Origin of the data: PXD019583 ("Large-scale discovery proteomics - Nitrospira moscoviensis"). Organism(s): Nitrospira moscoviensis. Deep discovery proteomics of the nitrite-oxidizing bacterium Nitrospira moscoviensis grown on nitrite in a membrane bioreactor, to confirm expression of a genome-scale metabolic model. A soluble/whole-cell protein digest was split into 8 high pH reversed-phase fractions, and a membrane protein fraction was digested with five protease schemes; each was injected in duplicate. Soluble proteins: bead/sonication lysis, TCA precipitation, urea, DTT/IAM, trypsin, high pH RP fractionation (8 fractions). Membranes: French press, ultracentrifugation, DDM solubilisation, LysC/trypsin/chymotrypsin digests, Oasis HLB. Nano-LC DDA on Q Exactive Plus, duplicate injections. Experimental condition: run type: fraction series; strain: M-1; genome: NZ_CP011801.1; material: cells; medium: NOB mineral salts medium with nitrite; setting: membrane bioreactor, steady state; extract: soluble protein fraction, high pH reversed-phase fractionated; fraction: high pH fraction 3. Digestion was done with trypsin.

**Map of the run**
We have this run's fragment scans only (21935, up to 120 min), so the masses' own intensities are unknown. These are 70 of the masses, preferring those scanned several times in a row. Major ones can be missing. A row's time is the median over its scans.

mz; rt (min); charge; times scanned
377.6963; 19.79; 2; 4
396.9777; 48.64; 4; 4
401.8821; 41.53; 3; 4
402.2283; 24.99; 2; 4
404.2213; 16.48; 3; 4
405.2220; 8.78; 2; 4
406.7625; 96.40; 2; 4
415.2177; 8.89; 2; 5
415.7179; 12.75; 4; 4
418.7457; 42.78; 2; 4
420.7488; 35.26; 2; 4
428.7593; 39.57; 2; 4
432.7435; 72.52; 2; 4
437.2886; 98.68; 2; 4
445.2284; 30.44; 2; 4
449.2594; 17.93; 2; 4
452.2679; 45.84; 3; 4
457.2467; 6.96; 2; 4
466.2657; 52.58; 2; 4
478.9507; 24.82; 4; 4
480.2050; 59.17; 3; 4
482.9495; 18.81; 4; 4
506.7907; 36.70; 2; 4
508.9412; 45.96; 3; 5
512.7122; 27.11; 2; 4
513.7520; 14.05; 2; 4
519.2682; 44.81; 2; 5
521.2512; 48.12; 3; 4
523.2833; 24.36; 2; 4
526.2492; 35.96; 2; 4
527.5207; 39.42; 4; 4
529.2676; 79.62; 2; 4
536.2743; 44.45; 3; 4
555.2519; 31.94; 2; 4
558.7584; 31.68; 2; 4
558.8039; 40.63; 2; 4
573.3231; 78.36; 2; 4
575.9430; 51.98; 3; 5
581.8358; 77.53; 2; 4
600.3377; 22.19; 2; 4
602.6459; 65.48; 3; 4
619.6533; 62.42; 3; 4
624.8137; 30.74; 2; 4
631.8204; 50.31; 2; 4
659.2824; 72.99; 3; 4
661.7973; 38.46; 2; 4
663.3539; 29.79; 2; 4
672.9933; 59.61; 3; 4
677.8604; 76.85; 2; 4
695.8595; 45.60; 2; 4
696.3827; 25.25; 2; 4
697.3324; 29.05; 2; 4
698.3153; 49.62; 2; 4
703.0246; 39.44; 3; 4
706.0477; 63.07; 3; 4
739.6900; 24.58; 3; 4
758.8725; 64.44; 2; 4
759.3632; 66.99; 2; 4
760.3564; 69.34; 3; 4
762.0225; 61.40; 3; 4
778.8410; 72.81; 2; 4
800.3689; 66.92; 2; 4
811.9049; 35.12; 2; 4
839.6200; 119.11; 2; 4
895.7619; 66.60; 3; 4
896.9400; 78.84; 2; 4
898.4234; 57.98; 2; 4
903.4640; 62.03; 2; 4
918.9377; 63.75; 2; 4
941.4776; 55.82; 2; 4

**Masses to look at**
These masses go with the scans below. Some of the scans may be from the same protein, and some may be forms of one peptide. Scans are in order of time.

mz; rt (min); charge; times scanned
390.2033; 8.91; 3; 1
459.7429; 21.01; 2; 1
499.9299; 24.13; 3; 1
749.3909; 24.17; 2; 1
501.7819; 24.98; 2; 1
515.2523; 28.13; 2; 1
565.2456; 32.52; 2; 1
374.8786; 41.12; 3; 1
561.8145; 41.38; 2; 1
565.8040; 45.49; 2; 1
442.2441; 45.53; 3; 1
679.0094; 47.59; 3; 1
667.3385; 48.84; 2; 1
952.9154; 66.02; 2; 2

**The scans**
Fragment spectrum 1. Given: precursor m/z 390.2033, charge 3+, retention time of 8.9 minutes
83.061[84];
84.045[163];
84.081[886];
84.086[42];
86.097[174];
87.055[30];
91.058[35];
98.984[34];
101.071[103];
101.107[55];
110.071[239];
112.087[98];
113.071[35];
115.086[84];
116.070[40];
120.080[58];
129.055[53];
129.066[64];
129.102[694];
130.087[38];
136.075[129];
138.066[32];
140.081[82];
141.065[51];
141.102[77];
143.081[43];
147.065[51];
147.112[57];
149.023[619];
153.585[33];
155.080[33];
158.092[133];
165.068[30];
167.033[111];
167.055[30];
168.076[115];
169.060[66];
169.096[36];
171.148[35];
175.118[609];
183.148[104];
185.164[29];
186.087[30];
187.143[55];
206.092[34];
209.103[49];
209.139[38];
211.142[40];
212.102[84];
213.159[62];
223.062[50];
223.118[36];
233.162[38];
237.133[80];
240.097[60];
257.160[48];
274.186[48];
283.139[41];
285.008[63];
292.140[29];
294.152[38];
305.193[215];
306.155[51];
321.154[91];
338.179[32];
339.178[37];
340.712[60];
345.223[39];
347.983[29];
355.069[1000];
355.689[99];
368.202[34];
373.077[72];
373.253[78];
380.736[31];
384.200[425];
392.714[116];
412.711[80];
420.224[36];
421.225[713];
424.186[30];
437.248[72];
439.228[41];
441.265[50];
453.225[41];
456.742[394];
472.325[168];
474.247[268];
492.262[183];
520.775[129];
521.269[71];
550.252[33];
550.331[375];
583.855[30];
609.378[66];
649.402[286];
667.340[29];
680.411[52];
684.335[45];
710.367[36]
Match: QGAAGGPRPMAR, very high, 99%
Interpreted peaks:
* 421.225 = y8 2+
* 175.118 = y1
* 384.200 = p-H2O 3+
* 456.742 = y9 2+
* 474.247 = y4
* 492.262 = y10 2+
* 84.045 = immonium Q-NH3
* 158.092 = a2
* 520.775 = y11 2+
* 392.714 = y7 2+
* 168.076 = b2-H2O
* 101.071 = a1
* 355.689 = y6-NH3 2+
* 112.087 = immonium R-NH3
* 212.102 = int GGP
* 412.711 = y8-NH3 2+
* 169.060 = b2-NH3
* 240.097 = b3-NH3
* 283.139 = int AGGP
* 453.225 = b10-H2O 2+
* 339.178 = b8-H2O 2+
* 710.367 = y6-NH3
* 368.202 = int GGPR
* 186.087 = b2

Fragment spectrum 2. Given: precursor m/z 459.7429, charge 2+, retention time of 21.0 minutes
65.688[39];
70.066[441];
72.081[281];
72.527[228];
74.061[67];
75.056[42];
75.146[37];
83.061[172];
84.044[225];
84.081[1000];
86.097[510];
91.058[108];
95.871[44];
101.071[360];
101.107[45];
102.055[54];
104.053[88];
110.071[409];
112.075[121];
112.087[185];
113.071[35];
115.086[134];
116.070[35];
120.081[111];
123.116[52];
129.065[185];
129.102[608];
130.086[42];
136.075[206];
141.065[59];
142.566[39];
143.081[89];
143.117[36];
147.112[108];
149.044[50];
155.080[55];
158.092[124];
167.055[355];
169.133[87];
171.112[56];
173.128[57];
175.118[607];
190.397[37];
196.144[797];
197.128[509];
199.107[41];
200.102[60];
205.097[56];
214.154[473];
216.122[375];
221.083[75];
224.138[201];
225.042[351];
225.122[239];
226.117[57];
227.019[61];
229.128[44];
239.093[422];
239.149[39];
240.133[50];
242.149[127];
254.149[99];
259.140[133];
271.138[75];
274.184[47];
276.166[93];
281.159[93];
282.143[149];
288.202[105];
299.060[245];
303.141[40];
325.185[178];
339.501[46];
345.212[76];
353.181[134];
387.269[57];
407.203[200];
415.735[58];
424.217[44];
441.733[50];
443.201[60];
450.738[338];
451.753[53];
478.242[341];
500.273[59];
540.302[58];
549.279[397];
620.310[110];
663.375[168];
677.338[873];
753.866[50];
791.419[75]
Match: QLGAAAMTR, very high, 99%
Interpreted peaks:
* 677.338 = y7
* 175.118 = y1
* 86.097 = immonium L/I
* 214.154 = a2
* 549.279 = y5
* 101.071 = a1
* 478.242 = y4
* 450.738 = p-H2O 2+
* 225.122 = b2-NH3
* 84.044 = immonium Q-NH3
* 224.138 = b2-H2O
* 407.203 = y3
* 112.087 = immonium R-NH3
* 282.143 = b3-NH3
* 353.181 = b4-NH3
* 259.140 = y2-NH3
* 242.149 = b2
* 158.092 = y1-NH3
* 620.310 = y6
* 281.159 = b3-H2O
* 276.166 = y2
* 104.053 = immonium M
* 271.138 = int GAAA
* 74.061 = immonium T
* 200.102 = int GAA
* 424.217 = b5-NH3

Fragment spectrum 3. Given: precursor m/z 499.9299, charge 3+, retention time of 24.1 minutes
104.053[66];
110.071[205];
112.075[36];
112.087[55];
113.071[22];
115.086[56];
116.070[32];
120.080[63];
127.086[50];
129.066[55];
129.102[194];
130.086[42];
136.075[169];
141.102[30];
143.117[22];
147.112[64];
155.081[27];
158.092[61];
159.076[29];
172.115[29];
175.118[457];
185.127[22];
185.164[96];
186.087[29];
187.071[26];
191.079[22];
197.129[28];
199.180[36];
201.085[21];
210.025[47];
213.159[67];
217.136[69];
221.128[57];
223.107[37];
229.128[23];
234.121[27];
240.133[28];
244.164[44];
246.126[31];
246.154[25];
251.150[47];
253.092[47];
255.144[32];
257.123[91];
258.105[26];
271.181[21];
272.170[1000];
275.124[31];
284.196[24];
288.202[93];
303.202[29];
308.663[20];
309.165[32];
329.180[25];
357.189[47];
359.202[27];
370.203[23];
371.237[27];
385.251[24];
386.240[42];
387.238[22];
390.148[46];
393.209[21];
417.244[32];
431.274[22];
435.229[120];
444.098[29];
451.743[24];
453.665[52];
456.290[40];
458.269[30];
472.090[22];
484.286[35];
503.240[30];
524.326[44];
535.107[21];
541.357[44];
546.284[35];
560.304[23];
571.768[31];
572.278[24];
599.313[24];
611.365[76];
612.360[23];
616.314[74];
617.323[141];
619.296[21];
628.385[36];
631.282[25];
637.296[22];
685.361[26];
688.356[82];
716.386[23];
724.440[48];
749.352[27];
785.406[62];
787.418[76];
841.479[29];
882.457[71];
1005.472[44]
Match: ILHHDPPAAEEIR, very high, 99%
Interpreted peaks:
* 175.118 = y1
* 110.071 = immonium H
* 617.323 = y5
* 288.202 = y2
* 688.356 = y6
* 616.314 = b5
* 882.457 = y8
* 785.406 = y7
* 158.092 = y1-NH3
* 112.087 = immonium R-NH3
* 251.150 = b4 2+
* 357.189 = b6 2+
* 390.148 = int HHD
* 199.180 = a2
* 546.284 = y4
* 417.244 = y3
* 309.165 = y5 2+
* 240.133 = int PAA
* 599.313 = y5-H2O
* 393.209 = y7 2+
* 308.663 = b5 2+

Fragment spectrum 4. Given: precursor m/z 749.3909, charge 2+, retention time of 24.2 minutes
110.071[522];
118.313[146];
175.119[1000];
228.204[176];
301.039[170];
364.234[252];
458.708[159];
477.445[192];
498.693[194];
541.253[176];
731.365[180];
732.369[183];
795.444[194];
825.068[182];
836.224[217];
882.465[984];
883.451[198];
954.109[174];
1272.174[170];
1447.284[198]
Match: ILHHDPPAAEEIR, high, 90%
Interpreted peaks:
* 175.119 = y1
* 882.465 = y8
* 110.071 = immonium H
* 364.234 = b3

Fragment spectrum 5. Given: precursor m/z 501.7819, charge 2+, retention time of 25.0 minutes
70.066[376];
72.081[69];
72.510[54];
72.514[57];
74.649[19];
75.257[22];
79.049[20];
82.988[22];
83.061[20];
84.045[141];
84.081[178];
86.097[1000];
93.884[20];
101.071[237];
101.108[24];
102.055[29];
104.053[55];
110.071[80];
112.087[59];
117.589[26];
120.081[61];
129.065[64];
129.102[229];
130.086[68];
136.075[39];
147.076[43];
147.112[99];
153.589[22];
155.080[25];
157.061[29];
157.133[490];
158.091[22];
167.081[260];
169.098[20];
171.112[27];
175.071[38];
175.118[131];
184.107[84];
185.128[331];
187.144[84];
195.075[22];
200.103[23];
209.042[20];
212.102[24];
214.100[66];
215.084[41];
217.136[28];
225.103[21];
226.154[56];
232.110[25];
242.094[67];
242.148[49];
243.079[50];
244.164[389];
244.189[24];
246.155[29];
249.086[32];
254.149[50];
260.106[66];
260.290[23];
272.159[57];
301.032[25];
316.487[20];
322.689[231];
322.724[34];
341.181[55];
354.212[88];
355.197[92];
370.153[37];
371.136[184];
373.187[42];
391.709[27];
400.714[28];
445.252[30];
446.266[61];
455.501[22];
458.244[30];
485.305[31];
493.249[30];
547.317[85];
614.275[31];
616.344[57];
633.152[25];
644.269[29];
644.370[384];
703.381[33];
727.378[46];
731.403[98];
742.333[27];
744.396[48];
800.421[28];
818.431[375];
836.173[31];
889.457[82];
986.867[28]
Match: LASSPTSLAR, very high, 99%
Interpreted peaks:
* 86.097 = immonium L/I
* 157.133 = a2
* 244.164 = a3
* 644.370 = y6
* 70.066 = immonium P
* 818.431 = y8
* 185.128 = b2
* 322.689 = y6 2+
* 175.118 = y1
* 731.403 = y7
* 547.317 = y5
* 446.266 = y4
* 112.087 = immonium R-NH3
* 272.159 = b3
* 341.181 = b4-H2O
* 254.149 = b3-H2O
* 147.076 = int SS-CO
* 175.071 = int SS
* 246.155 = y2
* 157.061 = int SS-H2O
* 400.714 = y8-H2O 2+
* 800.421 = y8-H2O
* 158.091 = y1-NH3

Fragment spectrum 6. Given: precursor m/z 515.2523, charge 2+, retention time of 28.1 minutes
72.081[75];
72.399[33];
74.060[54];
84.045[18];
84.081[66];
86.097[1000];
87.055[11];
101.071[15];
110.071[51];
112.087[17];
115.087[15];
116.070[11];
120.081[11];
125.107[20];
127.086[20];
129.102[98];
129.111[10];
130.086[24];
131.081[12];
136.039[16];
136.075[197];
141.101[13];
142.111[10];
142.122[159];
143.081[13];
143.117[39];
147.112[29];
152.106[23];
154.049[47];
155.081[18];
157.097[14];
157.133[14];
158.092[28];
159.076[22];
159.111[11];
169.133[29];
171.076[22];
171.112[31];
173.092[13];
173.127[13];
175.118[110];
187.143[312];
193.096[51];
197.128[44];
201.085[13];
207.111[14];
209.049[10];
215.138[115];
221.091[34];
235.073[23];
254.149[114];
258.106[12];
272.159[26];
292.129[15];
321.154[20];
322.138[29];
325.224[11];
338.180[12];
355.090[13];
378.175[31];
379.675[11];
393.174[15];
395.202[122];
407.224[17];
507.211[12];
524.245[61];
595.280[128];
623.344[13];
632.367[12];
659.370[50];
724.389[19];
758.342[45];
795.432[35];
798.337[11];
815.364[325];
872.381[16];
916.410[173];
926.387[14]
Match: ITGYAEGYR, very high, 99%
Interpreted peaks:
* 86.097 = immonium L/I
* 815.364 = y7
* 187.143 = a2
* 136.075 = immonium Y
* 916.410 = y8
* 595.280 = y5
* 395.202 = y3
* 215.138 = b2
* 254.149 = b3-H2O
* 175.118 = y1
* 524.245 = y4
* 74.060 = immonium T
* 193.096 = int GY-CO
* 758.342 = y6
* 197.128 = b2-H2O
* 221.091 = int GY
* 378.175 = y3-NH3
* 322.138 = int TGY
* 158.092 = y1-NH3
* 272.159 = b3
* 159.076 = int TG
* 321.154 = y2-NH3
* 84.045 = immonium E-H2O
* 112.087 = immonium R-NH3
* 393.174 = int TGYA
* 292.129 = int GYA
* 201.085 = int AE
* 173.092 = int AE-CO
* 258.106 = int AEG
* 338.180 = y2
* 131.081 = int TG-CO
* 798.337 = y7-NH3
* 379.675 = y6 2+

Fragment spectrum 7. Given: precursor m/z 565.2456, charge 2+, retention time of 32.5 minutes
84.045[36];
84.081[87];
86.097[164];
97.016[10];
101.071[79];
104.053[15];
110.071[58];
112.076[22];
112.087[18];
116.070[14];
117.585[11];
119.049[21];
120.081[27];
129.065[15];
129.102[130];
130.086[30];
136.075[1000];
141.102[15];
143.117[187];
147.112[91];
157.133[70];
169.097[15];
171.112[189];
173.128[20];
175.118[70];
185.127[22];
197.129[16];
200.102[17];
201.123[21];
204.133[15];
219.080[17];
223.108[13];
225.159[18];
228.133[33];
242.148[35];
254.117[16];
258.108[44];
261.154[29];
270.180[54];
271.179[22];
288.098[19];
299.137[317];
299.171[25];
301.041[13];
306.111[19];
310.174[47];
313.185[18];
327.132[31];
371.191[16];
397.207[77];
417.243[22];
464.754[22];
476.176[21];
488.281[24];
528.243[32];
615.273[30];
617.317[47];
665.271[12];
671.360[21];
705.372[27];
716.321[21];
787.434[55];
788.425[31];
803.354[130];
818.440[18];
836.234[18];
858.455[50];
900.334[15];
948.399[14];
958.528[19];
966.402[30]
Match: YYSTSMSYK, very high, 99%
Interpreted peaks:
* 136.075 = immonium Y
* 299.137 = a2
* 129.102 = y1-H2O
* 803.354 = y7
* 147.112 = y1
* 84.081 = immonium K-NH3
* 397.207 = y3
* 310.174 = y2
* 528.243 = y4
* 327.132 = b2
* 615.273 = y5
* 966.402 = y8
* 130.086 = y1-NH3
* 716.321 = y6
* 288.098 = int SMS-H2O
* 306.111 = int SMS
* 219.080 = int SM
* 104.053 = immonium M
* 948.399 = y8-H2O

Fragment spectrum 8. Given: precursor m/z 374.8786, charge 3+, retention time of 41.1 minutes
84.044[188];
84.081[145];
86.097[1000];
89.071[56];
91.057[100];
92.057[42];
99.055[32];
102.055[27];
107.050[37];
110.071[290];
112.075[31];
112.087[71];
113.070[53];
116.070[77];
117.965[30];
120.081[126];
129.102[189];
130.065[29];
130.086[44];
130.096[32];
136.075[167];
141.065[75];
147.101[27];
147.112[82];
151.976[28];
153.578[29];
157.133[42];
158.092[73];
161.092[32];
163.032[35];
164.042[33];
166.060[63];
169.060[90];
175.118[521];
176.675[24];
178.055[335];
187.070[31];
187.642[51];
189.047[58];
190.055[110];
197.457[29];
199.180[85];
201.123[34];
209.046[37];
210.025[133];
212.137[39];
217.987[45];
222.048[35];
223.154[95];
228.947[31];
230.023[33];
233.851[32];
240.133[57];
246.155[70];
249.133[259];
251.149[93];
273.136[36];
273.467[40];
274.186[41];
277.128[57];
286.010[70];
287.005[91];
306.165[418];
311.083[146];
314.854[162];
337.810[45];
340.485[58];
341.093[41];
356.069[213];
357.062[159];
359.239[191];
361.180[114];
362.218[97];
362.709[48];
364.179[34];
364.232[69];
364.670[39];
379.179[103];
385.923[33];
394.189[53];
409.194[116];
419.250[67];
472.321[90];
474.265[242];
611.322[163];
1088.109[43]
Match: EGVLIHLADR, very high, 99%
Interpreted peaks:
* 86.097 = immonium L/I
* 175.118 = y1
* 306.165 = y5 2+
* 110.071 = immonium H
* 474.265 = y4
* 84.044 = immonium E-H2O
* 611.322 = y5
* 361.180 = y3
* 169.060 = b2-H2O
* 158.092 = y1-NH3
* 112.087 = immonium R-NH3
* 364.232 = int LIH
* 419.250 = y7 2+
* 362.709 = y6 2+
* 187.070 = b2
* 102.055 = a1

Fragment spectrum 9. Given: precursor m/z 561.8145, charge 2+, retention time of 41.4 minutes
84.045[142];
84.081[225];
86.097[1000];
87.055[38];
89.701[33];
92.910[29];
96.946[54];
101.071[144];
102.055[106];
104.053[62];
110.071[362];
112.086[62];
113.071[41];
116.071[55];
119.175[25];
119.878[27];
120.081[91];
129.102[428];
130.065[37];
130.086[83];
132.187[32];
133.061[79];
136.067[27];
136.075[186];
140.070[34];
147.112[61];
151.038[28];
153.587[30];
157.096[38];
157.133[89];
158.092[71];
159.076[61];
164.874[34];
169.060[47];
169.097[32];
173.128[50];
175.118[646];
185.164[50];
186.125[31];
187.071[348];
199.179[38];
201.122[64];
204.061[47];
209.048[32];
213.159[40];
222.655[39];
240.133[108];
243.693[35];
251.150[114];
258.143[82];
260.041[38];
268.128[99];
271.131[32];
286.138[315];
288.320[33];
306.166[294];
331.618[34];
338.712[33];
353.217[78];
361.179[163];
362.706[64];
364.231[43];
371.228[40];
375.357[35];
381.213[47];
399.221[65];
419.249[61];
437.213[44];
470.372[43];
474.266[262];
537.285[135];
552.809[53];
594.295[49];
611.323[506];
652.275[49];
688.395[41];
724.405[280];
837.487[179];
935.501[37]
Same neutral mass as scan 8, in a different charge state and at about the same time. The peaks in common include that scan's b2, y1, y3, y4, y5, y5 2+, y6 2+ and y7 2+.
Match: EGVLIHLADR, very high, 99%
Interpreted peaks:
* 86.097 = immonium L/I
* 175.118 = y1
* 611.323 = y5
* 129.102 = int GV-CO
* 110.071 = immonium H
* 187.071 = b2
* 286.138 = b3
* 306.166 = y5 2+
* 724.405 = y6
* 474.266 = y4
* 837.487 = y7
* 361.179 = y3
* 84.045 = immonium E-H2O
* 251.150 = int IH
* 102.055 = a1
* 268.128 = b3-H2O
* 258.143 = a3
* 158.092 = y1-NH3
* 399.221 = b4
* 362.706 = y6 2+
* 112.086 = immonium R-NH3
* 419.249 = y7 2+
* 159.076 = a2
* 552.809 = p-H2O 2+
* 185.164 = int VL-CO
* 594.295 = y5-NH3
* 381.213 = b4-H2O
* 169.060 = b2-H2O
* 437.213 = int HLAD
* 364.231 = int LIH
* 371.228 = a4
* 213.159 = int VL
* 157.096 = int GV

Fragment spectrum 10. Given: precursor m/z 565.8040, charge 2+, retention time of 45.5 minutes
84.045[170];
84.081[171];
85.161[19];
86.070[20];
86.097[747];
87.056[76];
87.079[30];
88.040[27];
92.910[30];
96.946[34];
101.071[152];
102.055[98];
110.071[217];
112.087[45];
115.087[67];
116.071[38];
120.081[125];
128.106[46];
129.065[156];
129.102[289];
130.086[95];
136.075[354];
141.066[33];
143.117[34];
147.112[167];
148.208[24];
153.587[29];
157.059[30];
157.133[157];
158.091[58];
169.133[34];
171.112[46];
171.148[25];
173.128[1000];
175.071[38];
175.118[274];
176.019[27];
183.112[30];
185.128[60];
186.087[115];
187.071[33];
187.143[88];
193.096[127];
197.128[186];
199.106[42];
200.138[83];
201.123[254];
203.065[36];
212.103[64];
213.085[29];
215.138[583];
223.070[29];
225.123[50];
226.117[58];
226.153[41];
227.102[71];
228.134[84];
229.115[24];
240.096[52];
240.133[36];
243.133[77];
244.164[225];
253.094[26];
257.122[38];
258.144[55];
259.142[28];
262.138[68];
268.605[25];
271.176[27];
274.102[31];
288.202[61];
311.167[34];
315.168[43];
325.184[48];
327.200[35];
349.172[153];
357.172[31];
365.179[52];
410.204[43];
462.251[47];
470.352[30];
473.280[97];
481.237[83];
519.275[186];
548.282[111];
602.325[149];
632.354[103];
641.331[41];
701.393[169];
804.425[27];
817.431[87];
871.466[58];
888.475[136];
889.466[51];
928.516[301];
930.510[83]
Match: EIANALGLSDK, very high, 99%
Interpreted peaks:
* 86.097 = immonium L/I
* 215.138 = a2
* 129.102 = y1-H2O
* 519.275 = y5
* 84.081 = immonium K-NH3
* 84.045 = immonium E-H2O
* 147.112 = y1
* 349.172 = y3
* 888.475 = y9
* 632.354 = y6
* 102.055 = a1
* 130.086 = y1-NH3
* 817.431 = y8
* 481.237 = b5-H2O
* 243.133 = b2
* 87.056 = immonium N
* 262.138 = y2
* 225.123 = b2-H2O
* 462.251 = y4
* 410.204 = b4-H2O
* 257.122 = int ANA
* 88.040 = immonium D
Looks chimeric with: TVGGLVEANIR (2+), giving y1 175.118, b2 201.123, b3 258.144, y2 288.202, b4 315.168, y4 473.280, y5 602.325, y6 701.393, y9 928.516

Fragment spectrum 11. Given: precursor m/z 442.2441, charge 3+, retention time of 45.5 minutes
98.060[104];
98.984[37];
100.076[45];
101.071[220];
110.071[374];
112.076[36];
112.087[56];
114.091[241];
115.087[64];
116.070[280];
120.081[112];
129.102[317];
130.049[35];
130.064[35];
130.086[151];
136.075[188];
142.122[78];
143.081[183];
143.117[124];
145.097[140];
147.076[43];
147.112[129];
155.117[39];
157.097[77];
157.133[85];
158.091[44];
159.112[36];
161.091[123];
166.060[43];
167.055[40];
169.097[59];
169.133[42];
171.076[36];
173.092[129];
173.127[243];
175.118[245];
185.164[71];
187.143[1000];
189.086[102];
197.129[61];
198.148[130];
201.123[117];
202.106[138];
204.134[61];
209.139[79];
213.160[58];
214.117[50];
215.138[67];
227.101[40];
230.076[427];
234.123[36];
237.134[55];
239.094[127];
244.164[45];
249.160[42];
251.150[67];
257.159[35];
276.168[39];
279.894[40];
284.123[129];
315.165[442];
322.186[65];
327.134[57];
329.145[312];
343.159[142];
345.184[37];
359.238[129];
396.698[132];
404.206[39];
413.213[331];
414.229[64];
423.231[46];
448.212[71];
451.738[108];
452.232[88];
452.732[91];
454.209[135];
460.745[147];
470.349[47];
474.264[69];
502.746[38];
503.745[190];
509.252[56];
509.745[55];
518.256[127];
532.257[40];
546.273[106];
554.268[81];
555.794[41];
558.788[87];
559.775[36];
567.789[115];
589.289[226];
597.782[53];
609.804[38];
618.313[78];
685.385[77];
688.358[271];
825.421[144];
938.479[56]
Match: TITAIHVDDLAR, very high, 99%
Interpreted peaks:
* 187.143 = a2
* 110.071 = immonium H
* 413.213 = y7 2+
* 688.358 = y6
* 175.118 = y1
* 589.289 = y5
* 460.745 = y8-H2O 2+
* 825.421 = y7
* 359.238 = y3
* 474.264 = y4
* 215.138 = b2
* 322.186 = int AIH
* 197.129 = b2-H2O
* 112.087 = immonium R-NH3
* 423.231 = int TAIH
* 158.091 = y1-NH3
* 555.794 = y10 2+
* 404.206 = y7-H2O 2+

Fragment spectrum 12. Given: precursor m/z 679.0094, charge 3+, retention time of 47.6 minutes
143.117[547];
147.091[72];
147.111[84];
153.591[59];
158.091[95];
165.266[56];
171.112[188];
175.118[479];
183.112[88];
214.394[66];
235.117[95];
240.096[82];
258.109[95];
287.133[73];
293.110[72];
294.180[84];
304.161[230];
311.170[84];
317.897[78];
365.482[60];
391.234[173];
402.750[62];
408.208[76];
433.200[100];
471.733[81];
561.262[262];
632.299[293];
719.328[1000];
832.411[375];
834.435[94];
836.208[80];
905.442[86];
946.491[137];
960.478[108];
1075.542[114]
Match: GLGTAPHAAGIEQLSAQEER, high, 90%
Interpreted peaks:
* 719.328 = y6
* 143.117 = a2
* 175.118 = y1
* 832.411 = y7
* 632.299 = y5
* 561.262 = y4
* 304.161 = y2
* 171.112 = b2
* 946.491 = b11
* 1075.542 = b12
* 960.478 = y8
* 433.200 = y3
* 235.117 = int PH
* 158.091 = y1-NH3
* 258.109 = int EQ
* 311.170 = b4-H2O
* 240.096 = int EQ-H2O
* 471.733 = y8-H2O 2+
* 408.208 = b10-H2O 2+
* 287.133 = y2-NH3

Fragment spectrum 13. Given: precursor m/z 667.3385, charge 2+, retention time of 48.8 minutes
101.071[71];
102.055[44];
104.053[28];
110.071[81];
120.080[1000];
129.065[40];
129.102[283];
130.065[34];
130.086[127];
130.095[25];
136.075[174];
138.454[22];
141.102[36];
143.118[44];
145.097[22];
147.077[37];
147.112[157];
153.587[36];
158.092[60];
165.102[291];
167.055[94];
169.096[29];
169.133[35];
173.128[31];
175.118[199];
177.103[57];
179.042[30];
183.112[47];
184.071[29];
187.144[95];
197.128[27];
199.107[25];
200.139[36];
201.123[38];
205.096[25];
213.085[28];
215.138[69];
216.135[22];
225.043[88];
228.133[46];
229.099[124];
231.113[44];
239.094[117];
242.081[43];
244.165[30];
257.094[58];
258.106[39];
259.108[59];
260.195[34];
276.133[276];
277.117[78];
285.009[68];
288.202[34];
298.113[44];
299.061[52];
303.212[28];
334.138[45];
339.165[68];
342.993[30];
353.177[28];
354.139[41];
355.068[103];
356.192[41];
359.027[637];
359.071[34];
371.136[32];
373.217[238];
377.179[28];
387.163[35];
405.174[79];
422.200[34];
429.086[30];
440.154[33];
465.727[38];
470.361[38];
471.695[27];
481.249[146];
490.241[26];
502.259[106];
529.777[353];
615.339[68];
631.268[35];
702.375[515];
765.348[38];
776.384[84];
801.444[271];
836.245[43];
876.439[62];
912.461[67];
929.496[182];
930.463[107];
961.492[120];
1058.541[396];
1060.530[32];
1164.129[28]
Match: AGFEQVSIEPTR, very high, 99%
Interpreted peaks:
* 120.080 = immonium F
* 702.375 = y6
* 1058.541 = y9
* 529.777 = y9 2+
* 276.133 = b3
* 801.444 = y7
* 373.217 = y3
* 175.118 = y1
* 929.496 = y8
* 502.259 = y4
* 405.174 = b4
* 277.117 = int FE
* 101.071 = a2
* 615.339 = y5
* 158.092 = y1-NH3
* 259.108 = int FE-H2O
* 177.103 = int GF-CO
* 183.112 = int SI-H2O
* 228.133 = int QV
* 334.138 = int GFE
* 102.055 = immonium E
* 356.192 = y3-NH3
* 129.065 = b2
* 258.106 = int EQ
* 201.123 = int SI
* 200.139 = int QV-CO
* 387.163 = b4-H2O
* 173.128 = int SI-CO
* 377.179 = a4
* 199.107 = int PT
* 205.096 = int GF

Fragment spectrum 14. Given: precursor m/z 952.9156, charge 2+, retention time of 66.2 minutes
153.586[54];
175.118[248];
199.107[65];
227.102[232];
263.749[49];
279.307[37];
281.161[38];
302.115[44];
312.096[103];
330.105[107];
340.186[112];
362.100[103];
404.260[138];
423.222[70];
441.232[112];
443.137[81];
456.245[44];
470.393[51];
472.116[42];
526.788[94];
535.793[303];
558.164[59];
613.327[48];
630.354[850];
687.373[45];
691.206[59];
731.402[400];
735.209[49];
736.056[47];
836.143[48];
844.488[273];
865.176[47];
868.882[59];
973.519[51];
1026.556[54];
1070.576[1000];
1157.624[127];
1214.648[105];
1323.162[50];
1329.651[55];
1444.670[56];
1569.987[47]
Match: none found

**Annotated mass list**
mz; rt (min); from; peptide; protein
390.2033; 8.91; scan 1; QGAAGGPRPMAR; cinA
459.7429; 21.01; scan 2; QLGAAAMTR; gppA
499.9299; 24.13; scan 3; ILHHDPPAAEEIR; gppA
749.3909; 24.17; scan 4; ILHHDPPAAEEIR; gppA
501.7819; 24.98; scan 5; LASSPTSLAR; Uncharacterized protein (A0A0K2GB22)
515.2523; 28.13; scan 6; ITGYAEGYR; Uncharacterized protein (A0A0K2GB22)
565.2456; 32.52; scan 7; YYSTSMSYK; Uncharacterized protein (A0A0K2GB22)
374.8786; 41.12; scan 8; EGVLIHLADR; gppA
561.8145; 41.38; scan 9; EGVLIHLADR; gppA
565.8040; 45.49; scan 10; EIANALGLSDK; devR
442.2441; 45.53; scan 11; TITAIHVDDLAR; Uncharacterized protein (A0A0K2GB22)
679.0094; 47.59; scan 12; GLGTAPHAAGIEQLSAQEER; devR
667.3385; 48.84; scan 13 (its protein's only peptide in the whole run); AGFEQVSIEPTR; Arsenite methyltransferase (A0A0K2GH19) (rests on one peptide)
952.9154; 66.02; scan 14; unknown; -

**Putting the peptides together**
- Scans 2, 3, 4, 8 and 9: 3 peptides of Exopolyphosphatase (gppA, A0A0K2GAY6). These scans cover residues 55-63, 176-188 and 305-314 of its 319 residues.
- Scans 5, 6, 7 and 11: 4 peptides of Uncharacterized protein (NITMOv2_1725, A0A0K2GB22). These scans cover residues 136-144, 300-308, 416-425 and 705-716 of its 851 residues.
- Scans 10 and 12: 2 peptides of Transcriptional regulatory protein DevR (DosR) (devR, A0A0K2G6X7). These scans cover residues 146-165 and 178-188 of its 218 residues.